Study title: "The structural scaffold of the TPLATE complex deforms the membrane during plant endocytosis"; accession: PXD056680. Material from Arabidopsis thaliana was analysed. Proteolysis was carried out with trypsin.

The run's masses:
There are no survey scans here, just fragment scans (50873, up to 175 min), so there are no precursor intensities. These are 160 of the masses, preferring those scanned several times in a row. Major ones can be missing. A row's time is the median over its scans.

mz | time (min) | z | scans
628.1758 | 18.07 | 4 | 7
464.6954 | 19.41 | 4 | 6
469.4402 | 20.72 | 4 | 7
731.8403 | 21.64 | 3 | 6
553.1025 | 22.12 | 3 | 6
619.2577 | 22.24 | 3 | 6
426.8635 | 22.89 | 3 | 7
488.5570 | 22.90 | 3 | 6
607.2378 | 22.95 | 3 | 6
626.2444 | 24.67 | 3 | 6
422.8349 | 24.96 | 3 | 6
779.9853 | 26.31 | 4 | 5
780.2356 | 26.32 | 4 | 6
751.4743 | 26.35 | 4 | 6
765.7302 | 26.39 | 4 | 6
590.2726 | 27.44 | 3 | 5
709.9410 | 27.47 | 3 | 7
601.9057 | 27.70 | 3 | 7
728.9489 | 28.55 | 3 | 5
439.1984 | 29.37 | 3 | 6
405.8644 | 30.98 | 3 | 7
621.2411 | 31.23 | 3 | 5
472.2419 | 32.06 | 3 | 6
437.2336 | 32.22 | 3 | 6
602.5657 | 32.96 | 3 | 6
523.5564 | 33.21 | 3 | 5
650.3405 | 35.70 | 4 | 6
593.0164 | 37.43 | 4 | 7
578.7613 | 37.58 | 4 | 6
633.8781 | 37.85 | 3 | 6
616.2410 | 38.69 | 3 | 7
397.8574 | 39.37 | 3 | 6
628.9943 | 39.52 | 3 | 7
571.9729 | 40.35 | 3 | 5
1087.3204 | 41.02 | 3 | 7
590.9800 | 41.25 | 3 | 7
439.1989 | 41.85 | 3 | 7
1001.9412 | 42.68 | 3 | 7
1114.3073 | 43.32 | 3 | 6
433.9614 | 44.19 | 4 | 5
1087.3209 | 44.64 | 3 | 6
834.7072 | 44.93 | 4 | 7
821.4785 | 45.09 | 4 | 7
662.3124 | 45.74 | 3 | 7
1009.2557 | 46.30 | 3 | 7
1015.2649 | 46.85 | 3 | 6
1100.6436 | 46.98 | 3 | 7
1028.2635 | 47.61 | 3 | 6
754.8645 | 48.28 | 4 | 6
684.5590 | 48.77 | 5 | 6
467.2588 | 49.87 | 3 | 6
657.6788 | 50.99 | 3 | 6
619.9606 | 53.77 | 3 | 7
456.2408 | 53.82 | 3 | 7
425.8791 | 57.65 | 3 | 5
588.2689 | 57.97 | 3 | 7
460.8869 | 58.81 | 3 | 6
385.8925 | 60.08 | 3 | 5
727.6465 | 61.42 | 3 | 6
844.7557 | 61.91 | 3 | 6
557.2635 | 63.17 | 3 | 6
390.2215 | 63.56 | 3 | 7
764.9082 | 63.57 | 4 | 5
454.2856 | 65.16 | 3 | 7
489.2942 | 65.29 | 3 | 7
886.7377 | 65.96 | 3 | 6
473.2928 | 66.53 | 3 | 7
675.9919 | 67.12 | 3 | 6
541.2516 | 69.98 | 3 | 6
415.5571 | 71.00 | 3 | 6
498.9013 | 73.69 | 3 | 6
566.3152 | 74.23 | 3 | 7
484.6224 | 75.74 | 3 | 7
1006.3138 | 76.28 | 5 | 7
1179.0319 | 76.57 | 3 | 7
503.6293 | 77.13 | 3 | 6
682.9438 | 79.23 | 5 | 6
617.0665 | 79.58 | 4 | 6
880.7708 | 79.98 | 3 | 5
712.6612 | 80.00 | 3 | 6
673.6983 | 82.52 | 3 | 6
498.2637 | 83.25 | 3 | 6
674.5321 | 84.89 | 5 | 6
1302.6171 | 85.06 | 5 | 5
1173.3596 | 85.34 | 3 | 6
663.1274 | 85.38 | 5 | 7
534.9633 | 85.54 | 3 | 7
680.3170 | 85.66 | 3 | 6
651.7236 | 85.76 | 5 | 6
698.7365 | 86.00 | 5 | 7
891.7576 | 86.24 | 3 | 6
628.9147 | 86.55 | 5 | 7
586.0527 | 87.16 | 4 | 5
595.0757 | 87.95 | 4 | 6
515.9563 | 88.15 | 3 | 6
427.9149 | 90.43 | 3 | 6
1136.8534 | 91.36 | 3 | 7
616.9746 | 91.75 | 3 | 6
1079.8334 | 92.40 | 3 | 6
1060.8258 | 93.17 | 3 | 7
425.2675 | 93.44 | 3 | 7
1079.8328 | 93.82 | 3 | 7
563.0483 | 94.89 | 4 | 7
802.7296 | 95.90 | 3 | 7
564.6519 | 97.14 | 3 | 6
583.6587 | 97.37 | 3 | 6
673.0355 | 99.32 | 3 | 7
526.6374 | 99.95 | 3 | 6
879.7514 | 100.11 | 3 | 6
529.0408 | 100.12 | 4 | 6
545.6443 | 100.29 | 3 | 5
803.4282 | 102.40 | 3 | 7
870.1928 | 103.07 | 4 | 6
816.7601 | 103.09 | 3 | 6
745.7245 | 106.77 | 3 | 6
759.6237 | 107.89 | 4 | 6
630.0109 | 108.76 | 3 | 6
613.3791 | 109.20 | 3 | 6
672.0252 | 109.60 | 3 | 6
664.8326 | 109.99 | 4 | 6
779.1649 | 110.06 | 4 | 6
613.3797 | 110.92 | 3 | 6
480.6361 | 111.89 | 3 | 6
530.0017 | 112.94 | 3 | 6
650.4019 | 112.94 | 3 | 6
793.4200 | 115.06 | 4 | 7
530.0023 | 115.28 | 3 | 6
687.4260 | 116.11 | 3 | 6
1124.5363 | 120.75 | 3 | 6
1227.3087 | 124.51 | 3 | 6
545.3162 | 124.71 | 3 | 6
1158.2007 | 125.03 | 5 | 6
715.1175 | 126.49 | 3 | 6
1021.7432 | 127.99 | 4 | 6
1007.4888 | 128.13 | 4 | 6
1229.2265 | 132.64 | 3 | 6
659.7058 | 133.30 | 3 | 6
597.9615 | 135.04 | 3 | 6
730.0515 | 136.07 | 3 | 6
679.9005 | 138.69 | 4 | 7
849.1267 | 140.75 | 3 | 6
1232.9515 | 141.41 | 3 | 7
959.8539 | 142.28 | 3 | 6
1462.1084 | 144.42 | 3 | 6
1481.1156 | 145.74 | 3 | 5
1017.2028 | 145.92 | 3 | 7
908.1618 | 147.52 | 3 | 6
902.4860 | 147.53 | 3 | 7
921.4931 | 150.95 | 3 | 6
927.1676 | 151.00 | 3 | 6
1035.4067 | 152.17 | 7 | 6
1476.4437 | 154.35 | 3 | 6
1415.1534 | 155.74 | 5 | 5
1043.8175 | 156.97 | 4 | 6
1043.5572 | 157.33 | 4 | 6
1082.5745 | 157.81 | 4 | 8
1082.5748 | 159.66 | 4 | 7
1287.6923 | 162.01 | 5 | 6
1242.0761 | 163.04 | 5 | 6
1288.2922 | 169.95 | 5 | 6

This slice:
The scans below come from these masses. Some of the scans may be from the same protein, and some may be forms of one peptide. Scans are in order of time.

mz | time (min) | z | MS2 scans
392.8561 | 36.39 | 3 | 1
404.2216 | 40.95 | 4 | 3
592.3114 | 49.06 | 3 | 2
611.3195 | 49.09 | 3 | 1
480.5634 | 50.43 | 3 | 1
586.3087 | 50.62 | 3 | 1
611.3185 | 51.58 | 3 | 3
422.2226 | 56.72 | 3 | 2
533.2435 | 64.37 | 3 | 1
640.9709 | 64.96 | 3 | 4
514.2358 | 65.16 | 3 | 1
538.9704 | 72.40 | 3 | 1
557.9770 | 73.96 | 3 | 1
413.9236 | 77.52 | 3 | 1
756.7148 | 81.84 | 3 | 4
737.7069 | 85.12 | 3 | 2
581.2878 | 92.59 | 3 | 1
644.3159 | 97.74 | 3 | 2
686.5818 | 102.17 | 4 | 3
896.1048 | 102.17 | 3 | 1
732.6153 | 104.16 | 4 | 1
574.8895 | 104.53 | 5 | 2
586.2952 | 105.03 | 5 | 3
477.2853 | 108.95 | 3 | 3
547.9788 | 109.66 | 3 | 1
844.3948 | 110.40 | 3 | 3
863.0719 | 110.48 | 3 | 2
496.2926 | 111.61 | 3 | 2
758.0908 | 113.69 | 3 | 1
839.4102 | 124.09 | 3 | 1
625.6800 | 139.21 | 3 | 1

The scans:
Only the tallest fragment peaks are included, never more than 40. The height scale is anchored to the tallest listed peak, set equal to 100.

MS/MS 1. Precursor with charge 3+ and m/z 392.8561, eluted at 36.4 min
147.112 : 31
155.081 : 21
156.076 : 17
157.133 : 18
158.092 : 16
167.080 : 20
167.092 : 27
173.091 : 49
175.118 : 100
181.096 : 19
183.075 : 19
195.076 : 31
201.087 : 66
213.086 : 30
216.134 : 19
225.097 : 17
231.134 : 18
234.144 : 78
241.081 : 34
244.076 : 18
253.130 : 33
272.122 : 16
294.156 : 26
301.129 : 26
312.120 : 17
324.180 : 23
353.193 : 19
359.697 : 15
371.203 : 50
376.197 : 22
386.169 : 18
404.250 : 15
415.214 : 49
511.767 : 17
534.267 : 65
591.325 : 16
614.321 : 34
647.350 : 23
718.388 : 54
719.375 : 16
Top candidate: EEAEALYHSK
Confidence in the match: 98%
Interpreted peaks: 147.112 -> y1+, 216.134 -> y2-H2O+, 234.144 -> y2+, 241.081 -> b2-H2O+, 272.122 -> internal-AEA, 312.120 -> b3-H2O+, 324.180 -> y5++, 353.193 -> y3-H2O+, 359.697 -> y6++, 371.203 -> y3+, 415.214 -> y7-H2O++, 534.267 -> y4+, 647.350 -> y5+, 718.388 -> y6+

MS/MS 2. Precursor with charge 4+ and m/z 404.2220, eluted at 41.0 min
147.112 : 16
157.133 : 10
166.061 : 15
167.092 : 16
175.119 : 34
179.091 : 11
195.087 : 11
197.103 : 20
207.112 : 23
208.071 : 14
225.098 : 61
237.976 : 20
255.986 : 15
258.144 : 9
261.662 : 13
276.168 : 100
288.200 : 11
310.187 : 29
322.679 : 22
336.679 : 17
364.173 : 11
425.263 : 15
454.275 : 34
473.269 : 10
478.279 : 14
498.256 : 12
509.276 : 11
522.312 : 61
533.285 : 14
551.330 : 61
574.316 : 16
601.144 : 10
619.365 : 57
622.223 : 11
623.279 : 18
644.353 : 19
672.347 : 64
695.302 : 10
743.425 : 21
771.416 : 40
Top candidate: SHPSRPAYVPPHLR
Confidence in the match: 90%
Interpreted peaks: 175.119 -> y1+, 197.103 -> a2+, 225.098 -> b2+, 261.662 -> y4++, 288.200 -> y2+, 310.187 -> y5++, 425.263 -> y3+, 498.256 -> b9++, 522.312 -> y4+, 619.365 -> y5+, 672.347 -> internal-PSRPAY

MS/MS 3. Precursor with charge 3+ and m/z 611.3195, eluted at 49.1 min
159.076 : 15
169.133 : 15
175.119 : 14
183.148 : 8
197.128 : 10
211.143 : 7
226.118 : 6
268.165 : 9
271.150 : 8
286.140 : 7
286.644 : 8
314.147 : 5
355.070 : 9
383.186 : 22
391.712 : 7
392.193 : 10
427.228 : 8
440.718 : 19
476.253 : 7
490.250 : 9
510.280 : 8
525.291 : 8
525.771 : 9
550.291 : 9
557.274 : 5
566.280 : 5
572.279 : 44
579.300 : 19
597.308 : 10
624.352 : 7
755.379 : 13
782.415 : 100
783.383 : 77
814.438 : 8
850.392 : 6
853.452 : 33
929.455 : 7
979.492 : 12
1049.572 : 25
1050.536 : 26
Top candidate: NRPAASE[+57.0215]PVAPLPANDR
Confidence in the match: 90%
Interpreted peaks: 159.076 -> internal-AS, 169.133 -> internal-PV-CO, 175.119 -> y1+, 183.148 -> internal-PL-CO, 197.128 -> internal-PV, 211.143 -> internal-PL, 268.165 -> internal-PVA, 271.150 -> b2+, 286.644 -> y5++, 383.186 -> b7-H2O++, 391.712 -> y7++, 392.193 -> b7++, 427.228 -> y8++, 440.718 -> b8++, 490.250 -> b9++, 510.280 -> b5+, 525.291 -> y10++, 525.771 -> b10++, 572.279 -> y5+, 579.300 -> b6-H2O+, 597.308 -> b6+, 755.379 -> a7+, 782.415 -> y7+, 783.383 -> b7+, 853.452 -> y8+, 979.492 -> b9+, 1049.572 -> y10+, 1050.536 -> b10+

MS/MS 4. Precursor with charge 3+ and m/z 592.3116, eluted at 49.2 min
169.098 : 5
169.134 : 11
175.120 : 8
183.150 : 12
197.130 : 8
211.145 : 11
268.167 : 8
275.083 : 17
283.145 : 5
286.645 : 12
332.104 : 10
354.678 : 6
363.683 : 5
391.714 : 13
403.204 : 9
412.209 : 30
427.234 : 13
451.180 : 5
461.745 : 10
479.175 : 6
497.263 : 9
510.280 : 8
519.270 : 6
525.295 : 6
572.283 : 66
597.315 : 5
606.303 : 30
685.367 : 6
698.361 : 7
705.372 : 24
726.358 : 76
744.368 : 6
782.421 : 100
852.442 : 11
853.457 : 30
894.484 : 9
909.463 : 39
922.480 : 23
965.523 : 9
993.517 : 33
Against scan 3, the neutral mass is about 57.02 Da lighter. Shared peaks include that scan's y1+, y5+, y5++, y7+, y7++, y8+, y8++ and y10++. Moved by the same mass, divided by the ion's charge: scan 3's b7+ to 726.358, b7++ to 363.683, b8++ to 412.209, b9+ to 922.480, b9++ to 461.745.
Top candidate: NRPAASEPVAPLPANDR
Confidence in the match: 99%
Interpreted peaks: 169.098 -> internal-PA, 169.134 -> internal-PV-CO, 175.120 -> y1+, 183.150 -> internal-PL-CO, 197.130 -> internal-PV, 211.145 -> internal-PL, 268.167 -> internal-PVA, 286.645 -> y5++, 354.678 -> b7-H2O++, 363.683 -> b7++, 391.714 -> y7++, 403.204 -> b8-H2O++, 412.209 -> b8++, 427.234 -> y8++, 461.745 -> b9++, 497.263 -> b10++, 510.280 -> b5+, 525.295 -> y10++, 572.283 -> y5+, 597.315 -> b6+, 685.367 -> y6+, 698.361 -> a7+, 726.358 -> b7+, 782.421 -> y7+, 853.457 -> y8+, 894.484 -> a9+, 922.480 -> b9+, 965.523 -> a10+, 993.517 -> b10+

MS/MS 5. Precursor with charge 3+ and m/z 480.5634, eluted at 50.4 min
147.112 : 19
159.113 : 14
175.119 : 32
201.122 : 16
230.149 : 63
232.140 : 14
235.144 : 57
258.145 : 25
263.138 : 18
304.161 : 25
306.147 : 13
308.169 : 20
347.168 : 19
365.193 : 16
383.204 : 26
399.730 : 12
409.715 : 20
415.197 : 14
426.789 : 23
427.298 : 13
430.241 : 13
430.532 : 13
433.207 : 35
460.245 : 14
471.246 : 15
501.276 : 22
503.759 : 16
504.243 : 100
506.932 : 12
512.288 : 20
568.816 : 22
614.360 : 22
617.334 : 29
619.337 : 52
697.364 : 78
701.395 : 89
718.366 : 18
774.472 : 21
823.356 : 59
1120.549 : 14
Top candidate: LH[+57.0215]GVEDDIAEER
Confidence in the match: 40%
Competing matches: [+57.0215]-LHGVEDDIAEER 35%
The fragments leave the site open.
Interpreted peaks for the first candidate: 175.119 -> y1+, 304.161 -> y2+, 308.169 -> b2+, 365.193 -> b3+, 415.197 -> y3-H2O+, 433.207 -> y3+, 504.243 -> y4+, 617.334 -> y5+, 823.356 -> b7+

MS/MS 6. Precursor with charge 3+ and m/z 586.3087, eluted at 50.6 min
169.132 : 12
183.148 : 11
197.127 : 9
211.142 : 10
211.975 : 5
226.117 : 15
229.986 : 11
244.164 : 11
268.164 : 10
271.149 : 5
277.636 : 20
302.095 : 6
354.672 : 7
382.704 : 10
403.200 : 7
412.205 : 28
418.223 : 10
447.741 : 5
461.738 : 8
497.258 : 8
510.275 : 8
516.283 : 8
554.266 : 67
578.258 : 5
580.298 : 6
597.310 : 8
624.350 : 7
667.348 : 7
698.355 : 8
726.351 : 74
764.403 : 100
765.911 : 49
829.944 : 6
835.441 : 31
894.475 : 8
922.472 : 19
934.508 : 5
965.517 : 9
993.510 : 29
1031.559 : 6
Compared with scan 4, this peptide measures about 18.01 Da lighter. Recurring here: that scan's b5+, b6+, b7+, b8++, b9+, b9++, b10+ and b10++. Moved by the same mass, divided by the ion's charge: scan 4's y5+ to 554.266, y5++ to 277.636, y6+ to 667.348, y7+ to 764.403, y7++ to 382.704.
Top candidate: NRPAASEPVAPLPAND[-18.0106]R
Confidence in the match: 85%
Interpreted peaks: 169.132 -> internal-PV-CO, 183.148 -> internal-PL-CO, 197.127 -> internal-PV, 211.142 -> internal-PL, 268.164 -> internal-PVA, 271.149 -> b2+, 277.636 -> y5++, 354.672 -> b7-H2O++, 382.704 -> y7++, 403.200 -> b8-H2O++, 412.205 -> b8++, 418.223 -> y8++, 461.738 -> b9++, 497.258 -> b10++, 510.275 -> b5+, 516.283 -> y10++, 554.266 -> y5+, 580.298 -> prec-H2O+++, 597.310 -> b6+, 667.348 -> y6+, 698.355 -> a7+, 726.351 -> b7+, 764.403 -> y7+, 835.441 -> y8+, 894.475 -> a9+, 922.472 -> b9+, 934.508 -> y9+, 965.517 -> a10+, 993.510 -> b10+, 1031.559 -> y10+

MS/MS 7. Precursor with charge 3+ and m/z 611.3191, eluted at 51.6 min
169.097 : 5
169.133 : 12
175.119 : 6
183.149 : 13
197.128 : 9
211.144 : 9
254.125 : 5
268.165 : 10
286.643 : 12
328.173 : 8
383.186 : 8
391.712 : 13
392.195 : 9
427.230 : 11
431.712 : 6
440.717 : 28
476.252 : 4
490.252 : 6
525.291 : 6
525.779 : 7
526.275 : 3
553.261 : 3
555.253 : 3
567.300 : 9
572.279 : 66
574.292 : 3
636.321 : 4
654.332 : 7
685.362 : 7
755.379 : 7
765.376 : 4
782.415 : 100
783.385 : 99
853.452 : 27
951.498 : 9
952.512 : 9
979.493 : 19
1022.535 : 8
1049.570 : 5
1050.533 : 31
The same precursor as scan 3, but 2 min later. A modification may sit on another residue here, which would move the fragments between the two sites. The peaks in common include scan 3's y5+, y5++, y7+, y7++, y8+, y8++, y10+ and y10++.
Top candidate: [+57.0215]-NRPAASEPVAPLPANDR
Confidence in the match: 55%
Interpreted peaks: 169.097 -> internal-PA, 169.133 -> internal-PV-CO, 175.119 -> y1+, 183.149 -> internal-PL-CO, 197.128 -> internal-PV, 211.144 -> internal-PL, 268.165 -> internal-PVA, 286.643 -> y5++, 328.173 -> b2+, 383.186 -> b7-H2O++, 391.712 -> y7++, 392.195 -> b7++, 427.230 -> y8++, 431.712 -> b8-H2O++, 440.717 -> b8++, 490.252 -> b9++, 525.291 -> y10++, 553.261 -> internal-PAASEP, 555.253 -> y5-NH3+, 567.300 -> b5+, 572.279 -> y5+, 574.292 -> b11++, 636.321 -> b6-H2O+, 654.332 -> b6+, 685.362 -> y6+, 782.415 -> y7+, 853.452 -> y8+, 951.498 -> a9+, 979.493 -> b9+, 1022.535 -> a10+, 1049.570 -> y10+, 1050.533 -> b10+

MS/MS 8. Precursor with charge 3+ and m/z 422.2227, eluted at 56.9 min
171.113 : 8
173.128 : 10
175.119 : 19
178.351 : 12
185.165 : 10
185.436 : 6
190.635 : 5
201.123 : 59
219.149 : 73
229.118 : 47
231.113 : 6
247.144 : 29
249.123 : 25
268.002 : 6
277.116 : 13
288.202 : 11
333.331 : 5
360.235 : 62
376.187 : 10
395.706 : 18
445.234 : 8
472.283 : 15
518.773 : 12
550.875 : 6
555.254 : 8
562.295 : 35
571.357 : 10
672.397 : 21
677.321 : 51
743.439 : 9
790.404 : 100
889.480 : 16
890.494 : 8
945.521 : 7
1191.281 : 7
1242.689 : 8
Top candidate: VEFVLDSDK[+57.0215]R
Confidence in the match: 75%
Interpreted peaks: 175.119 -> y1+, 201.123 -> a2+, 219.149 -> internal-FV-CO, 229.118 -> b2+, 247.144 -> internal-FV, 249.123 -> internal-EF-CO, 277.116 -> internal-EF, 360.235 -> y2+, 376.187 -> b3+, 395.706 -> y6++, 518.773 -> y8++, 562.295 -> y4+, 677.321 -> y5+, 790.404 -> b7+, 889.480 -> y7+

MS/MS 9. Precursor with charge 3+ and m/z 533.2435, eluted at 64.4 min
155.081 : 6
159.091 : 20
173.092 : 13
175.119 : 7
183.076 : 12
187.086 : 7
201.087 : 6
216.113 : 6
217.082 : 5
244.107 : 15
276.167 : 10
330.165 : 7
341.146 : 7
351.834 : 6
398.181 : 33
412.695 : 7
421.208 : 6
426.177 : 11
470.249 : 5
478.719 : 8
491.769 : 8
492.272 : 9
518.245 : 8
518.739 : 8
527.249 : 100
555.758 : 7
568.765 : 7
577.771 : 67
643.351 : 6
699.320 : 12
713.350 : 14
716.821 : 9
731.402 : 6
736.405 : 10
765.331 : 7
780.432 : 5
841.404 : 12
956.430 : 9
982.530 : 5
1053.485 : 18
Top candidate: EAGWTPDQWGH[+57.0215]TR
Confidence in the match: 70%
Interpreted peaks: 159.091 -> imm. W, 173.092 -> a2+, 175.119 -> y1+, 183.076 -> b2-H2O+, 201.087 -> b2+, 216.113 -> internal-GW-CO, 244.107 -> internal-GW, 276.167 -> y2+, 341.146 -> internal-PDQ, 412.695 -> y6-NH3++, 421.208 -> y6++, 426.177 -> b4-H2O+, 470.249 -> y3+, 478.719 -> y7++, 518.245 -> y8-H2O++, 518.739 -> y8-NH3++, 527.249 -> y8++, 568.765 -> y9-H2O++, 577.771 -> y9++, 699.320 -> y11++, 713.350 -> y5+, 841.404 -> y6+, 956.430 -> y7+, 1053.485 -> y8+

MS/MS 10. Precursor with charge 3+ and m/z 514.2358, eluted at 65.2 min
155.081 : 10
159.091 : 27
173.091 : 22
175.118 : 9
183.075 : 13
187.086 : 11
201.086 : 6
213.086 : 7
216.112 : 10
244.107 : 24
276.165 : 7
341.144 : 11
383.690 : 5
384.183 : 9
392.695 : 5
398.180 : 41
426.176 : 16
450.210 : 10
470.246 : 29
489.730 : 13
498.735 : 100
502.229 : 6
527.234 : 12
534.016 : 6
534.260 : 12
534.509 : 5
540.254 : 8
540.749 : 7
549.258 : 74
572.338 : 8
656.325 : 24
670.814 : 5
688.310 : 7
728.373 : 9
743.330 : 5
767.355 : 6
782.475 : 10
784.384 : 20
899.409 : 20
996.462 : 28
Top candidate: EAGWTPDQWGHTR
Confidence in the match: 99%
Interpreted peaks: 159.091 -> imm. W, 173.091 -> a2+, 175.118 -> y1+, 183.075 -> b2-H2O+, 201.086 -> b2+, 213.086 -> internal-PD, 216.112 -> internal-GW-CO, 244.107 -> internal-GW, 276.165 -> y2+, 341.144 -> internal-PDQ, 383.690 -> y6-H2O++, 384.183 -> y6-NH3++, 392.695 -> y6++, 426.176 -> b4-H2O+, 450.210 -> y7++, 470.246 -> y4+, 489.730 -> y8-H2O++, 498.735 -> y8++, 540.254 -> y9-H2O++, 540.749 -> y9-NH3++, 549.258 -> y9++, 656.325 -> y5+, 670.814 -> y11++, 767.355 -> y6-NH3+, 784.384 -> y6+, 899.409 -> y7+, 996.462 -> y8+

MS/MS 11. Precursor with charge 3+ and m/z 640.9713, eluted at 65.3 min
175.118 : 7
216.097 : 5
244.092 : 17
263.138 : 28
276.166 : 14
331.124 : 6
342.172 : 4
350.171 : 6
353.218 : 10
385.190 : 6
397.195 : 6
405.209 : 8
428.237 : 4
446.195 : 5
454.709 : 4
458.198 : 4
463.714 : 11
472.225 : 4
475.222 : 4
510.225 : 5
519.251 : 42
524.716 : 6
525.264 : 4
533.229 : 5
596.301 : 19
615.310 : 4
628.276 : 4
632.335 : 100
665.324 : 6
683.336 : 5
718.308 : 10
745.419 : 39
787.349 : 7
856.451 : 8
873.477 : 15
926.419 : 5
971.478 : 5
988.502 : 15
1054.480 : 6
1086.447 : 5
Top candidate: TQETLEEGC[+57.0215]QLIDKAW
Confidence in the match: 90%
Interpreted peaks: 428.237 -> y7-H2O++, 519.251 -> y4+, 615.310 -> y5-NH3+, 632.335 -> y5+, 745.419 -> y6+, 856.451 -> y7-NH3+, 873.477 -> y7+

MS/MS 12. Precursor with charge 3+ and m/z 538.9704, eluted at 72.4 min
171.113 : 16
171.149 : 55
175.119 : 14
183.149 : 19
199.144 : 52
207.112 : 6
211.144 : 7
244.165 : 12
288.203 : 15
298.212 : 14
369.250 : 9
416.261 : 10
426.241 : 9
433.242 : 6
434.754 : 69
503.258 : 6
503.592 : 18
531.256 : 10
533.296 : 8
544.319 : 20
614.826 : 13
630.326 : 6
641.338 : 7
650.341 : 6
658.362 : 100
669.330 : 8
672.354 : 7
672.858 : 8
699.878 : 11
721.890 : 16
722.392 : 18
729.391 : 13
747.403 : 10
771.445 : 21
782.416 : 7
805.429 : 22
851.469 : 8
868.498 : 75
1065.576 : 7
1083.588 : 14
Top candidate: VVVAYGGTPINQQLR
Confidence in the match: 99%
Interpreted peaks: 171.113 -> internal-VA, 171.149 -> a2+, 175.119 -> y1+, 183.149 -> internal-PI-CO, 199.144 -> b2+, 211.144 -> internal-PI, 288.203 -> y2+, 298.212 -> b3+, 369.250 -> b4+, 416.261 -> y3+, 426.241 -> y7-NH3++, 433.242 -> internal-VVAY, 434.754 -> y7++, 533.296 -> prec-NH3+++, 544.319 -> y4+, 614.826 -> y11-H2O++, 641.338 -> y5-NH3+, 650.341 -> y12-H2O++, 658.362 -> y5+, 699.878 -> y13-H2O++, 729.391 -> b8-H2O+, 747.403 -> b8+, 771.445 -> y6+, 851.469 -> y7-NH3+, 868.498 -> y7+, 1065.576 -> y10-H2O+, 1083.588 -> y10+

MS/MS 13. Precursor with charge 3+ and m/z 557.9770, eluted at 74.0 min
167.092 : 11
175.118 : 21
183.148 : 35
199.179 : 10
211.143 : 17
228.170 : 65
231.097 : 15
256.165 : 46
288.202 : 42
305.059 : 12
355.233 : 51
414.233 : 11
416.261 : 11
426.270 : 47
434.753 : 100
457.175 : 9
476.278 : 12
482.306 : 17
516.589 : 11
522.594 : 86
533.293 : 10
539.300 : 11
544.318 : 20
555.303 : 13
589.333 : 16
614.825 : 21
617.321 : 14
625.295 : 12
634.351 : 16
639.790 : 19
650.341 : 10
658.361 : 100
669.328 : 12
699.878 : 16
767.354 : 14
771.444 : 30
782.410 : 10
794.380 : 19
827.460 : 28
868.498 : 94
Compared with scan 12, the neutral mass is about 57.02 Da heavier. Recurring here: scan 12's y1+, y2+, y3+, y4+, y5+, y6+, y7+ and y7++. Moved by the same mass: scan 12's b2+ to 256.165, b3+ to 355.233, b4+ to 426.270.
Top candidate: [+57.0215]-VVVAYGGTPINQQLR
Confidence in the match: 75%
Interpreted peaks: 175.118 -> y1+, 183.148 -> internal-PI-CO, 211.143 -> internal-PI, 228.170 -> a2+, 256.165 -> b2+, 288.202 -> y2+, 355.233 -> b3+, 416.261 -> y3+, 426.270 -> b4+, 434.753 -> y7++, 533.293 -> y10-H2O++, 544.318 -> y4+, 589.333 -> b5+, 614.825 -> y11-H2O++, 650.341 -> y12-H2O++, 658.361 -> y5+, 699.878 -> y13-H2O++, 771.444 -> y6+, 868.498 -> y7+

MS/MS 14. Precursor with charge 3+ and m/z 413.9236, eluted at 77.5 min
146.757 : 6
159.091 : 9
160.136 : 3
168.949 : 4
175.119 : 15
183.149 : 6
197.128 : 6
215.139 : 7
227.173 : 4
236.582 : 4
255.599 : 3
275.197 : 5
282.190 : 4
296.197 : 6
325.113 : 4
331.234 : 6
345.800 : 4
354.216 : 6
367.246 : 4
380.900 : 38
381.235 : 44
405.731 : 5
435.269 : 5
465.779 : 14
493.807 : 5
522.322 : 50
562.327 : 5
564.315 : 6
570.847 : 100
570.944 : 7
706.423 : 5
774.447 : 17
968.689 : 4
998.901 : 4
Top candidate: VPLRPIEFIR
Confidence in the match: 99%
Interpreted peaks: 175.119 -> y1+, 197.128 -> b2+, 282.190 -> b5++, 367.246 -> internal-PLR, 380.900 -> y9+++, 381.235 -> y9+++ 13C, 435.269 -> y3+, 465.779 -> y7++, 522.322 -> y8++, 562.327 -> y9-NH3++, 564.315 -> y4+, 570.847 -> y9++, 706.423 -> internal-PLRPIE, 774.447 -> y6+

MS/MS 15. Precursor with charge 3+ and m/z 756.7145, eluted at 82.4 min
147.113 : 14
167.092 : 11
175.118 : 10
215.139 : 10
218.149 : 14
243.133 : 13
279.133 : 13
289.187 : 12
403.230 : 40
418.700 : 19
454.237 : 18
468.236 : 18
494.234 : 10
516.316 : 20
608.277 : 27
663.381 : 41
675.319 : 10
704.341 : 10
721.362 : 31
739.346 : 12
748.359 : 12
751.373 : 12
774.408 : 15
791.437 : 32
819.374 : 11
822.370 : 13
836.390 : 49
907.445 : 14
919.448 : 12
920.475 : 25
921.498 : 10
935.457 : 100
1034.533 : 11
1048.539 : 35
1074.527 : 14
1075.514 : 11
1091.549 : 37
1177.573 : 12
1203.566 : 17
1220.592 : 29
Top candidate: LGEH[+57.0215]NIDVLEGNEQFINAAK
Confidence in the match: 35%
Competing matches: [+57.0215]-LGEHNIDVLEGNEQFINAAK 30%; LGE[+57.0215]HNIDVLEGNEQFINAAK 5%
The fragments leave the site open.
Interpreted peaks for the first candidate: 147.113 -> y1+, 215.139 -> internal-LE-CO, 218.149 -> y2+, 243.133 -> internal-LE, 289.187 -> y3+, 403.230 -> y4+, 418.700 -> b7++, 468.236 -> b8++, 494.234 -> b4+, 516.316 -> y5+, 608.277 -> b5+, 663.381 -> y6+, 704.341 -> b6-NH3+, 721.362 -> b6+, 739.346 -> b13++, 774.408 -> y7-NH3+, 791.437 -> y7+, 836.390 -> b7+, 920.475 -> y8+, 935.457 -> b8+, 1034.533 -> y9+, 1048.539 -> b9+, 1074.527 -> y10-NH3+, 1091.549 -> y10+, 1177.573 -> b10+, 1203.566 -> y11-NH3+, 1220.592 -> y11+

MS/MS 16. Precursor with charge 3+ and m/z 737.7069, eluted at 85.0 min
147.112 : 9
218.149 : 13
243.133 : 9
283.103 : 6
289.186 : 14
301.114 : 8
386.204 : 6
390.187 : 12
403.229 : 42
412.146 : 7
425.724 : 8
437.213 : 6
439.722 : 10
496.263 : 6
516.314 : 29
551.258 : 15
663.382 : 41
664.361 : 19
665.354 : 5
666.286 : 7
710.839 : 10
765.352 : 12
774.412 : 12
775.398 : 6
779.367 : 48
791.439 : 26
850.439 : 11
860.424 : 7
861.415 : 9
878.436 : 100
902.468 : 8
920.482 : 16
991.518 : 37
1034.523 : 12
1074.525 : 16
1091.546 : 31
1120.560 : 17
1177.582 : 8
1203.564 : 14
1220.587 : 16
Top candidate: LGEHNIDVLEGNEQFINAAK
Confidence in the match: 99%
Interpreted peaks: 147.112 -> y1+, 218.149 -> y2+, 243.133 -> internal-LE, 283.103 -> internal-EGN-H2O, 289.186 -> y3+, 301.114 -> internal-EGN, 386.204 -> y4-NH3+, 390.187 -> b7++, 403.229 -> y4+, 437.213 -> b4+, 439.722 -> b8++, 496.263 -> b9++, 516.314 -> y5+, 551.258 -> b5+, 663.382 -> y6+, 710.839 -> b13++, 774.412 -> y7-NH3+, 779.367 -> b7+, 791.439 -> y7+, 850.439 -> a8+, 860.424 -> b8-H2O+, 861.415 -> b8-NH3+, 878.436 -> b8+, 902.468 -> y8-H2O+, 920.482 -> y8+, 991.518 -> b9+, 1034.523 -> y9+, 1074.525 -> y10-NH3+, 1091.546 -> y10+, 1120.560 -> b10+, 1177.582 -> b11+, 1203.564 -> y11-NH3+, 1220.587 -> y11+

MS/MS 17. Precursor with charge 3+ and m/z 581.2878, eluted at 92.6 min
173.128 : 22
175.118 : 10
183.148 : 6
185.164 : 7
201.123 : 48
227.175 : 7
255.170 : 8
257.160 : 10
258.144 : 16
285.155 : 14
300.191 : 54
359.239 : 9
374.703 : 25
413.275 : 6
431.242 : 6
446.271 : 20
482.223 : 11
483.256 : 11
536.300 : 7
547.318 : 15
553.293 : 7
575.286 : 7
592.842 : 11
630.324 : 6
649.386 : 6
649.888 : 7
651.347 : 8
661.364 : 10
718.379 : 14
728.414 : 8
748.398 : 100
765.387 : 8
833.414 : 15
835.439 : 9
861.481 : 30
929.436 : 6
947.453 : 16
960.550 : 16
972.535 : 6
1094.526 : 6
Top candidate: SGLATAFFNDGNTSLAR
Confidence in the match: 99%
Interpreted peaks: 175.118 -> y1+, 258.144 -> b3+, 359.239 -> y3+, 446.271 -> y4+, 483.256 -> b6-H2O+, 547.318 -> y5+, 575.286 -> prec-H2O+++, 630.324 -> b7-H2O+, 661.364 -> y6+, 718.379 -> y7+, 833.414 -> y8+, 929.436 -> y9-H2O+, 947.453 -> y9+, 1094.526 -> y10+

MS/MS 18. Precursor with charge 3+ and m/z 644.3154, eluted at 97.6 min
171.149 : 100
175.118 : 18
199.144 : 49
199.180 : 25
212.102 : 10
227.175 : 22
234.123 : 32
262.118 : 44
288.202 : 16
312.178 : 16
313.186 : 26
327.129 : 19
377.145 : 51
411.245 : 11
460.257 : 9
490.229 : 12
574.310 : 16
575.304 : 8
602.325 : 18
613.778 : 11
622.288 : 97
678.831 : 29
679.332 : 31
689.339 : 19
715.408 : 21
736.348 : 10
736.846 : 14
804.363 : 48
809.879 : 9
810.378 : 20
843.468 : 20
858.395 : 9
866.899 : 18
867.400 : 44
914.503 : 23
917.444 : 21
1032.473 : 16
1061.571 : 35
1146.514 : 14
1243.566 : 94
Top candidate: VVNFDLPNDIDDYVHR
Confidence in the match: 99%
Interpreted peaks: 171.149 -> a2+, 175.118 -> y1+, 199.144 -> b2+, 212.102 -> internal-PN, 234.123 -> internal-NF-CO, 262.118 -> internal-NF, 312.178 -> y2+, 313.186 -> b3+, 327.129 -> internal-PND, 377.145 -> internal-NFD, 411.245 -> y3+, 460.257 -> b4+, 490.229 -> internal-NFDL, 574.310 -> y4+, 613.778 -> y10-NH3++, 622.288 -> y10++, 678.831 -> y11++, 679.332 -> y11++ 13C, 689.339 -> y5+, 736.348 -> y12++, 736.846 -> y12++ 13C, 804.363 -> y6+, 809.879 -> y13++, 858.395 -> y14-NH3++, 866.899 -> y14++, 917.444 -> y7+, 1032.473 -> y8+, 1146.514 -> y9+, 1243.566 -> y10+

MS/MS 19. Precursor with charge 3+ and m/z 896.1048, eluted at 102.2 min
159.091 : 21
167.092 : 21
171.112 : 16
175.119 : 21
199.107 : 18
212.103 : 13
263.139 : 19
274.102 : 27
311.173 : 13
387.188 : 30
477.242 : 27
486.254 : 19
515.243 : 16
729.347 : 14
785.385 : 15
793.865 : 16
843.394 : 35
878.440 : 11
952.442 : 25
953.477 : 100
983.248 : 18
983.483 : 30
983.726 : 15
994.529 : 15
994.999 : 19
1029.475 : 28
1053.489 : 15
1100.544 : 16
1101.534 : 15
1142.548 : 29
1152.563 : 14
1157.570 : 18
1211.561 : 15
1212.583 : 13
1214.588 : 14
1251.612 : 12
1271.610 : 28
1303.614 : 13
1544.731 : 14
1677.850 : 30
Top candidate: RGADSLENWLC[+57.0215]INGFPATSIHGDR
Confidence in the match: 90%
Interpreted peaks: 159.091 -> imm. W, 175.119 -> y1+, 274.102 -> internal-ADS, 387.188 -> internal-ADSL, 477.242 -> y9++, 515.243 -> b9++, 729.347 -> b7+, 785.385 -> y7+, 793.865 -> b14++, 843.394 -> b8+, 953.477 -> y9+, 1029.475 -> b9+, 1100.544 -> y10+, 1142.548 -> b10+, 1157.570 -> y11+, 1271.610 -> y12+, 1544.731 -> y14+

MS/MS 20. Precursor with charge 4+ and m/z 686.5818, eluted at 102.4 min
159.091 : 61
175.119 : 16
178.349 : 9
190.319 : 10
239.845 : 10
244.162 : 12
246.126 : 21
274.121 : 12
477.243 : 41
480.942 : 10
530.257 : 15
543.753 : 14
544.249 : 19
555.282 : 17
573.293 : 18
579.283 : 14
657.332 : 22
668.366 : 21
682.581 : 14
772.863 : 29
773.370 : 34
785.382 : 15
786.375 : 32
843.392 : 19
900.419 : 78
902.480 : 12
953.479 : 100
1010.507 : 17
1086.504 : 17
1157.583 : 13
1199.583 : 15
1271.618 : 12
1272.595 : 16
Top candidate: [+57.0215]-RGADSLENWLC[+57.0215]INGFPATSIHGDR
Confidence in the match: 25%
Competing matches: RGAD[+57.0215]SLENWLC[+57.0215]INGFPATSIHGDR 10%
The fragments leave the site open.
Interpreted peaks for the first candidate: 159.091 -> imm. W, 175.119 -> y1+, 246.126 -> internal-LC[+57.0215]-CO, 274.121 -> internal-LC[+57.0215], 477.243 -> y9++, 543.753 -> b9++, 544.249 -> b5+, 579.283 -> y11++, 657.332 -> b6+, 772.863 -> y14++, 773.370 -> y14++ 13C, 785.382 -> y7+, 786.375 -> b7+, 900.419 -> b8+, 953.479 -> y9+, 1086.504 -> b9+, 1157.583 -> y11+, 1199.583 -> b10+, 1271.618 -> y12+

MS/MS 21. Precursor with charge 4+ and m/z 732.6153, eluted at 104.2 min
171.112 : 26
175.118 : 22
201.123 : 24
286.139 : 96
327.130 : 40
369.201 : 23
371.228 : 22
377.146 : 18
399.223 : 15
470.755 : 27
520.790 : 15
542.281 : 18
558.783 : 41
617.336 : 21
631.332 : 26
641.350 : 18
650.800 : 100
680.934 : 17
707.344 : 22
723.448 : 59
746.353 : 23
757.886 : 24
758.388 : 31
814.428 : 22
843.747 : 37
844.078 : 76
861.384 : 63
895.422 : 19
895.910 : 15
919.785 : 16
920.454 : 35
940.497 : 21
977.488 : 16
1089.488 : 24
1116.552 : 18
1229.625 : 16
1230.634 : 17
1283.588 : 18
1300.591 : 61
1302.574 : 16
Top candidate: GLDIPHVAHVVNFDLPNDIDDYVH[+57.0215]R
Confidence in the match: 90%
Interpreted peaks: 171.112 -> b2+, 175.118 -> y1+, 286.139 -> b3+, 327.130 -> internal-PND, 369.201 -> y2+, 371.228 -> a4+, 377.146 -> internal-NFD, 399.223 -> b4+, 470.755 -> b9++, 542.281 -> internal-PHVAH, 631.332 -> y4+, 641.350 -> internal-PHVAHV, 650.800 -> y10++, 707.344 -> y11++, 746.353 -> y5+, 757.886 -> b14++, 758.388 -> b14++ 13C, 814.428 -> b15++, 843.747 -> y21+++, 844.078 -> y21+++ 13C, 861.384 -> y6+, 895.422 -> y14++, 919.785 -> y23+++, 940.497 -> b9+, 977.488 -> b18++, 1089.488 -> y8+, 1283.588 -> y10-NH3+, 1300.591 -> y10+

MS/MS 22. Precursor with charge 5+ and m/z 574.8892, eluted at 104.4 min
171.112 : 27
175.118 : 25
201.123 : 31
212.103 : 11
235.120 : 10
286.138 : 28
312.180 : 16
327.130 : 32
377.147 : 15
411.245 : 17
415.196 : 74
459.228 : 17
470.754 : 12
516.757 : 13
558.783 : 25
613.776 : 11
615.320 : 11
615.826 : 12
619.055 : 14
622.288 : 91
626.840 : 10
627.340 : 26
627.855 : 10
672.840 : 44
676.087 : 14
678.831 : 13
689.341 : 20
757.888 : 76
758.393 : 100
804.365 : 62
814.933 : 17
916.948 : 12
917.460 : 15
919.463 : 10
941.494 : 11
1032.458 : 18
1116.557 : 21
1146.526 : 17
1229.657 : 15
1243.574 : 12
Against scan 21, the neutral mass is about 57.02 Da lighter. The peaks in common include that scan's b2+, b3+, b9++, b14++ and y1+. Moved by the same mass: that scan's y2+ to 312.180, y5+ to 689.341, y6+ to 804.365, y8+ to 1032.458, y10+ to 1243.574.
Top candidate: GLDIPHVAHVVNFDLPNDIDDYVHR
Confidence in the match: 99%
Interpreted peaks: 171.112 -> b2+, 175.118 -> y1+, 212.103 -> internal-PN, 235.120 -> internal-PH, 286.138 -> b3+, 312.180 -> y2+, 327.130 -> internal-PND, 377.147 -> internal-NFD, 411.245 -> y3+, 415.196 -> y10+++, 459.228 -> y7++, 470.754 -> b9++, 613.776 -> y10-NH3++, 615.320 -> b6-H2O+, 622.288 -> y10++, 626.840 -> b12++, 678.831 -> y11++, 689.341 -> y5+, 757.888 -> b14++, 758.393 -> b14++ 13C, 804.365 -> y6+, 917.460 -> y7+, 1032.458 -> y8+, 1146.526 -> y9+, 1243.574 -> y10+

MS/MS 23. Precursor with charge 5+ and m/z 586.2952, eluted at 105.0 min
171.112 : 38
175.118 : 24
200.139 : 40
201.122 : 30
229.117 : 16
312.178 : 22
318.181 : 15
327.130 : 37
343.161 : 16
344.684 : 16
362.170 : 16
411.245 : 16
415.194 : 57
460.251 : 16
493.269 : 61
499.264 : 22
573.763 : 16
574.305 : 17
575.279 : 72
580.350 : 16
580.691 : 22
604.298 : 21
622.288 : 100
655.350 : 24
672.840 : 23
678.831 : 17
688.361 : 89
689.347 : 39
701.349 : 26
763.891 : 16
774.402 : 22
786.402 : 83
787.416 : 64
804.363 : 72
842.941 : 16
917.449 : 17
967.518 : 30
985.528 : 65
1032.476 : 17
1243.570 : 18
Top candidate: GLD[+57.0215]IPHVAHVVNFDLPNDIDDYVHR
Confidence in the match: 35%
Competing matches: GLDIPHVAH[+57.0215]VVNFDLPNDIDDYVHR 15%; GLDIPH[+57.0215]VAHVVNFDLPNDIDDYVHR 15%; [+57.0215]-GLDIPHVAHVVNFDLPNDIDDYVHR 10%
The fragments leave the site open.
Interpreted peaks for the first candidate: 171.112 -> b2+, 175.118 -> y1+, 201.122 -> internal-DL-CO, 229.117 -> internal-DL, 312.178 -> y2+, 327.130 -> internal-PND, 343.161 -> b3+, 411.245 -> y3+, 415.194 -> y10+++, 499.264 -> b9++, 573.763 -> y9++, 574.305 -> y4+, 622.288 -> y10++, 655.350 -> b12++, 678.831 -> y11++, 786.402 -> b14++, 804.363 -> y6+, 842.941 -> b15++, 917.449 -> y7+, 1032.476 -> y8+, 1243.570 -> y10+

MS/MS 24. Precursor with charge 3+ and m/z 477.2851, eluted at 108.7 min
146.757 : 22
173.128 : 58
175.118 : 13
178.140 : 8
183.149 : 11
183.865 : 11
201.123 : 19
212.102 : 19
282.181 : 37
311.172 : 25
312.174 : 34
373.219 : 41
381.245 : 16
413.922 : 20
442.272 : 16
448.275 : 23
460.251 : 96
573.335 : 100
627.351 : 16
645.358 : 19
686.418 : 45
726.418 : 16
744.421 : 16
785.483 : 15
Top candidate: TVYPLAVILSPTR
Confidence in the match: 99%
Interpreted peaks: 173.128 -> a2+, 175.118 -> y1+, 201.123 -> b2+, 282.181 -> internal-PLA, 373.219 -> y3+, 460.251 -> y4+, 573.335 -> y5+, 627.351 -> b6-H2O+, 645.358 -> b6+, 686.418 -> y6+, 726.418 -> b7-H2O+, 744.421 -> b7+, 785.483 -> y7+

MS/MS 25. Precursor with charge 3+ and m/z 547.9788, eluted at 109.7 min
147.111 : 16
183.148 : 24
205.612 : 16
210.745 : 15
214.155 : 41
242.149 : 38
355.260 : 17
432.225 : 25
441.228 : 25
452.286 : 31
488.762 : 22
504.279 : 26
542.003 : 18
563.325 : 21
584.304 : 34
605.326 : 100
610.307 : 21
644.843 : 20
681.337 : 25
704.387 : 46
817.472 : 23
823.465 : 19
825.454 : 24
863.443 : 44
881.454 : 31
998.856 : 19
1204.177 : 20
Top candidate: [+57.0215]-LAPLPFELVTSAAQK
Confidence in the match: 70%
Interpreted peaks: 147.111 -> y1+, 214.155 -> a2+, 242.149 -> b2+, 452.286 -> b4+, 504.279 -> y5+, 584.304 -> internal-PLPFE, 605.326 -> y6+, 704.387 -> y7+, 817.472 -> y8+, 825.454 -> b7+

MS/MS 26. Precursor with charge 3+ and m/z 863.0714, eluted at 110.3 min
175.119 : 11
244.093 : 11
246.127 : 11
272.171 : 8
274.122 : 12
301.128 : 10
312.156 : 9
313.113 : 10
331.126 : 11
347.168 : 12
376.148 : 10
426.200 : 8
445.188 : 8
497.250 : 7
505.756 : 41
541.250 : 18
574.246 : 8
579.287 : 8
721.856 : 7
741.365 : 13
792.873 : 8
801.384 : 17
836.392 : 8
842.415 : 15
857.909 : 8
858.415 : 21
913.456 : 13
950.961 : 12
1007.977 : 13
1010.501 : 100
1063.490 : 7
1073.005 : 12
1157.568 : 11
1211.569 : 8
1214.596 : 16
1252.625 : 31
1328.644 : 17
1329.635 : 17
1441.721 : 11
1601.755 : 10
Top candidate: GADSLENWLC[+57.0215]INGFPATSIH[+57.0215]GDR
Confidence in the match: 75%
Interpreted peaks: 175.119 -> y1+, 244.093 -> b3+, 246.127 -> internal-LC[+57.0215]-CO, 274.122 -> internal-LC[+57.0215], 301.128 -> internal-NW, 313.113 -> b4-H2O+, 331.126 -> b4+, 347.168 -> y3+, 426.200 -> b5-H2O+, 445.188 -> internal-C[+57.0215]ING, 497.250 -> y9-NH3++, 505.756 -> y9++, 541.250 -> y4+, 574.246 -> internal-NWLC[+57.0215], 579.287 -> y10++, 741.365 -> y6+, 792.873 -> y14-NH3++, 801.384 -> y14++, 842.415 -> y7+, 913.456 -> y8+, 950.961 -> y16++, 1007.977 -> y17++, 1010.501 -> y9+, 1063.490 -> y18-H2O++, 1157.568 -> y10+, 1214.596 -> y11+, 1328.644 -> y12+, 1441.721 -> y13+, 1601.755 -> y14+

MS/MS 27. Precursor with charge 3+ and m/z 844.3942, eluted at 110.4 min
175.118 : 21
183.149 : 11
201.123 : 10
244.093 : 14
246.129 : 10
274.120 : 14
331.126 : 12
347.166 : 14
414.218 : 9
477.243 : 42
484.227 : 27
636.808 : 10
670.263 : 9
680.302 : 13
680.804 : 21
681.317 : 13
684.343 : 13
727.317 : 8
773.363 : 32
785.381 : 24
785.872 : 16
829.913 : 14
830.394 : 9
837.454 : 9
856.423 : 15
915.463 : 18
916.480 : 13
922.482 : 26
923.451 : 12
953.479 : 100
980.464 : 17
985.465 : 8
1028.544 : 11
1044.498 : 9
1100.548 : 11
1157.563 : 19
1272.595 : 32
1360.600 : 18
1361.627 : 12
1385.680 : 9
Against scan 19, the neutral mass is about 155.13 Da lighter. Recurring here: that scan's y1+, y7+, y9+, y9++, y10+ and y11+.
Top candidate: GADSLENWLC[+57.0215]IN[+0.9840]GFPATSIHGDR
Confidence in the match: 99%
Interpreted peaks: 175.118 -> y1+, 201.123 -> internal-SL, 244.093 -> b3+, 246.129 -> internal-LC[+57.0215]-CO, 274.120 -> internal-LC[+57.0215], 331.126 -> b4+, 347.166 -> y3+, 477.243 -> y9++, 484.227 -> y4+, 636.808 -> y12++, 670.263 -> b7-NH3+, 684.343 -> y6+, 773.363 -> y14++, 785.381 -> y7+, 829.913 -> y15++, 856.423 -> y8+, 953.479 -> y9+, 1044.498 -> y18++, 1100.548 -> y10+, 1157.563 -> y11+, 1272.595 -> y12+, 1385.680 -> y13+

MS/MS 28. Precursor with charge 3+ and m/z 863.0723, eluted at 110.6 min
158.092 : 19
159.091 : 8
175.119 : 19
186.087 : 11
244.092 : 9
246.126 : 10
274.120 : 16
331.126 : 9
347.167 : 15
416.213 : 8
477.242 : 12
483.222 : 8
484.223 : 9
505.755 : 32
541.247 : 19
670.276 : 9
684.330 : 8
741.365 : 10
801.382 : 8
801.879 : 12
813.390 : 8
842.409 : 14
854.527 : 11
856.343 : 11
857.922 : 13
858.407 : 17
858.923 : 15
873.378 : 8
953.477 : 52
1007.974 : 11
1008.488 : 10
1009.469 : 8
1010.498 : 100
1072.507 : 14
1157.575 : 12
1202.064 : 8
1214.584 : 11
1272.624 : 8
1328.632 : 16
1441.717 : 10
Compared with scan 27, the neutral mass is about 56.03 Da heavier. The peaks in common include scan 27's b3+, b4+, y1+ and y3+. Shifted by that mass, divided by the ion's charge: scan 27's y12+ to 1328.632, y13+ to 1441.717, y14++ to 801.382, y15++ to 857.922, y18++ to 1072.507.
Top candidate: GADSLENWLC[+57.0215]INGFPATSIH[+57.0215]GDR
Confidence in the match: 75%
Interpreted peaks: 158.092 -> y1-NH3+, 159.091 -> imm. W, 175.119 -> y1+, 244.092 -> b3+, 246.126 -> internal-LC[+57.0215]-CO, 274.120 -> internal-LC[+57.0215], 331.126 -> b4+, 347.167 -> y3+, 505.755 -> y9++, 541.247 -> y4+, 670.276 -> b7-NH3+, 741.365 -> y6+, 801.382 -> y14++, 801.879 -> y14++ 13C, 842.409 -> y7+, 856.343 -> b8-NH3+, 857.922 -> y15++, 873.378 -> b8+, 1007.974 -> y17++, 1010.498 -> y9+, 1072.507 -> y18++, 1157.575 -> y10+, 1214.584 -> y11+, 1328.632 -> y12+, 1441.717 -> y13+

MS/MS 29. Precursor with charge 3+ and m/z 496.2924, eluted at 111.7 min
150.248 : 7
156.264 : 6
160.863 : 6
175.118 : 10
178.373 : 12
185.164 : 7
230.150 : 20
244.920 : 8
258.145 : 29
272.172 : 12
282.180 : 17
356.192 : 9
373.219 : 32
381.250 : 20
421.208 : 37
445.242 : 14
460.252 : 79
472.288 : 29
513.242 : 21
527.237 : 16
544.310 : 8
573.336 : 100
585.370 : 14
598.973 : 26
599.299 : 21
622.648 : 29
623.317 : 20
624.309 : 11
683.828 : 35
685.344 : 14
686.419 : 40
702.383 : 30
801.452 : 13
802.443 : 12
Relative to scan 24, this peptide measures about 57.02 Da heavier. Recurring here: scan 24's y1+, y3+, y4+, y5+ and y6+. Shifted by that mass: scan 24's b2+ to 258.145, b6+ to 702.383, b7+ to 801.452.
Top candidate: [+57.0215]-TVYPLAVILSPTR
Confidence in the match: 70%
Interpreted peaks: 175.118 -> y1+, 230.150 -> a2+, 258.145 -> b2+, 282.180 -> internal-PLA, 356.192 -> y3-NH3+, 373.219 -> y3+, 381.250 -> internal-PLAV, 421.208 -> b3+, 445.242 -> internal-YPLA, 460.252 -> y4+, 573.336 -> y5+, 686.419 -> y6+, 702.383 -> b6+, 801.452 -> b7+

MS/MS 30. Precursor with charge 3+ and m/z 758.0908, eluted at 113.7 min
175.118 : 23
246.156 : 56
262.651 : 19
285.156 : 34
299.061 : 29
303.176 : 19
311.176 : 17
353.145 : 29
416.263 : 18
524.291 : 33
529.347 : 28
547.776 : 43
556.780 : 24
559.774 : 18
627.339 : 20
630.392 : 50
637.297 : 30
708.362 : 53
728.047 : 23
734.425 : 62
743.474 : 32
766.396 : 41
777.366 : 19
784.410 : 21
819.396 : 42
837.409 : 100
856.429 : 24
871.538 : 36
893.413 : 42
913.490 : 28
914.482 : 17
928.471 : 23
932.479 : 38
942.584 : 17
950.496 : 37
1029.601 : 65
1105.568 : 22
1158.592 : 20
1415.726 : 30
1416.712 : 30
Top candidate: [+57.0215]-VQTLQTEATTLSAQLTLLQR
Confidence in the match: 60%
Interpreted peaks: 175.118 -> y1+, 285.156 -> b2+, 303.176 -> y2+, 416.263 -> y3+, 529.347 -> y4+, 627.339 -> b5+, 630.392 -> y5+, 743.474 -> y6+, 871.538 -> y7+, 928.471 -> b8+, 942.584 -> y8+, 1029.601 -> y9+

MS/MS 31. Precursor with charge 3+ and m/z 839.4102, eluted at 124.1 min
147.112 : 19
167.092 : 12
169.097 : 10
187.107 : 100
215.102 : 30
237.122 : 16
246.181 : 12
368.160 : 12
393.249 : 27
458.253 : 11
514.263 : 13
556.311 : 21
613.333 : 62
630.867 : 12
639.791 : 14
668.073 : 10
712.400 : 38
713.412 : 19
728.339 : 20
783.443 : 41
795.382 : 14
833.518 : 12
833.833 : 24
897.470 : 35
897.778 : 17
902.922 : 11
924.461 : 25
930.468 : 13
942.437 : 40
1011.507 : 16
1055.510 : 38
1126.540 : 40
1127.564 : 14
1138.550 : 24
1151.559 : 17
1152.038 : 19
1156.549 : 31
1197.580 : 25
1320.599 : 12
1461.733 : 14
Top candidate: DVDGLTH[+57.0215]FLTYADNNAVGYFVK
Confidence in the match: 65%
Competing matches: DVD[+57.0215]GLTHFLTYADNNAVGYFVK 10%
The fragments leave the site open.
Interpreted peaks for the first candidate: 147.112 -> y1+, 187.107 -> a2+, 215.102 -> b2+, 246.181 -> y2+, 368.160 -> internal-GYF, 393.249 -> y3+, 556.311 -> y4+, 613.333 -> y5+, 712.400 -> y6+, 783.443 -> y7+, 897.470 -> y8+, 902.922 -> b16++, 942.437 -> b8+, 1011.507 -> y9+, 1055.510 -> b9+, 1126.540 -> y10+, 1138.550 -> b10-H2O+, 1151.559 -> y20++, 1156.549 -> b10+, 1197.580 -> y11+

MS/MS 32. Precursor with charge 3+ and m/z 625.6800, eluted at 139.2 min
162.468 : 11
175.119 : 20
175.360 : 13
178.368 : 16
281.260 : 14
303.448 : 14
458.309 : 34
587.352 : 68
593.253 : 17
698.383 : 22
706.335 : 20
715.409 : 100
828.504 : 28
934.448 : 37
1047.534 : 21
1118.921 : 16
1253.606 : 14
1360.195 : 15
Top candidate: FTTDQLLDLLQEAIVR
Confidence in the match: 99%
Interpreted peaks: 175.119 -> y1+, 458.309 -> y4+, 587.352 -> y5+, 593.253 -> b5+, 698.383 -> y6-NH3+, 706.335 -> b6+, 715.409 -> y6+, 828.504 -> y7+, 934.448 -> b8+, 1047.534 -> b9+

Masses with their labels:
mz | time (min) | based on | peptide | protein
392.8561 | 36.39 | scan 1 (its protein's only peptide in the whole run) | EEAEALYHSK | KRT2 of Homo sapiens (or a close relative), a contaminant (rests on one peptide)
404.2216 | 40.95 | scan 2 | SHPSRPAYVPPHLR | RH37
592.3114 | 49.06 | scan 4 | NRPAASEPVAPLPANDR | RH37
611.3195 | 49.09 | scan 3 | NRPAASE[+57.0215]PVAPLPANDR | RH37
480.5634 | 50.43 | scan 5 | LH[+57.0215]GVEDDIAEER (only a guess) | SCD2, if the peptide is right
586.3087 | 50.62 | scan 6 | NRPAASEPVAPLPAND[-18.0106]R | RH37
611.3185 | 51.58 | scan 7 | [+57.0215]-NRPAASEPVAPLPANDR (uncertain) | RH37, if the peptide is right
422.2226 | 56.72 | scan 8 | VEFVLDSDK[+57.0215]R (uncertain) | RH37, if the peptide is right
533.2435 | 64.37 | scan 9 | EAGWTPDQWGH[+57.0215]TR (uncertain) | HAG1, if the peptide is right
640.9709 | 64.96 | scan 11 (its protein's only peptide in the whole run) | TQETLEEGC[+57.0215]QLIDKAW | SDH1-1 (rests on one peptide)
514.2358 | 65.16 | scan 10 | EAGWTPDQWGHTR | HAG1
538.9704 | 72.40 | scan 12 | VVVAYGGTPINQQLR | RH37
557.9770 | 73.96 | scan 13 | [+57.0215]-VVVAYGGTPINQQLR (uncertain) | RH37, if the peptide is right
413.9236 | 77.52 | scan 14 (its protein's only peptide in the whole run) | VPLRPIEFIR | F14O23.23 protein (Q9M9G1) (rests on one peptide)
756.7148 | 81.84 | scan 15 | LGEH[+57.0215]NIDVLEGNEQFINAAK (only a guess) | Trypsin (P00761) of Sus scrofa, a contaminant, if the peptide is right
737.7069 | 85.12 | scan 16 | LGEHNIDVLEGNEQFINAAK | Trypsin (P00761) of Sus scrofa, a contaminant
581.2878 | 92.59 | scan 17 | SGLATAFFNDGNTSLAR | RH37
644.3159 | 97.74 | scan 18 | VVNFDLPNDIDDYVHR | RH37 (or a close relative)
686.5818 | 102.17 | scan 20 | [+57.0215]-RGADSLENWLC[+57.0215]INGFPATSIHGDR (only a guess) | RH37, if the peptide is right
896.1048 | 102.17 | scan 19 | RGADSLENWLC[+57.0215]INGFPATSIHGDR | RH37
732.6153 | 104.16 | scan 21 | GLDIPHVAHVVNFDLPNDIDDYVH[+57.0215]R | RH37 (or a close relative)
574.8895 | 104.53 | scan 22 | GLDIPHVAHVVNFDLPNDIDDYVHR | RH37 (or a close relative)
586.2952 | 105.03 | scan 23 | GLD[+57.0215]IPHVAHVVNFDLPNDIDDYVHR (only a guess) | RH37 (or a close relative), if the peptide is right
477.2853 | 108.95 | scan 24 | TVYPLAVILSPTR | RH37
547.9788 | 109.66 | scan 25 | [+57.0215]-LAPLPFELVTSAAQK (uncertain) | SCD2, if the peptide is right
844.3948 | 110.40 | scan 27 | GADSLENWLC[+57.0215]IN[+0.9840]GFPATSIHGDR | RH37
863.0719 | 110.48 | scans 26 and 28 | GADSLENWLC[+57.0215]INGFPATSIH[+57.0215]GDR (uncertain) | RH37, if the peptide is right
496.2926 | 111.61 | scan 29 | [+57.0215]-TVYPLAVILSPTR (uncertain) | RH37, if the peptide is right
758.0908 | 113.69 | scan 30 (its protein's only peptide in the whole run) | [+57.0215]-VQTLQTEATTLSAQLTLLQR (uncertain) | BZIP29 (or a close relative), if the peptide is right (rests on one peptide)
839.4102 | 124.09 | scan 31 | DVDGLTH[+57.0215]FLTYADNNAVGYFVK (uncertain) | HAG1, if the peptide is right
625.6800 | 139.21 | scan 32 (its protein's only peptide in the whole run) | FTTDQLLDLLQEAIVR | UBA2C (rests on one peptide)

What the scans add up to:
- Scans 2, 3, 4, 6, 12, 17, 18, 19, 21, 22, 24 and 27: 9 peptides of DEAD-box ATP-dependent RNA helicase 37 (RH37, Q84W89). These scans cover residues 23-53, 235-247, 268-282, 429-452, 481-505 and 515-531 of its 633 residues. 2 of the peptides could also come from a close relative. Scans 7, 8, 13, 20, 23, 26, 28 and 29 may belong here too.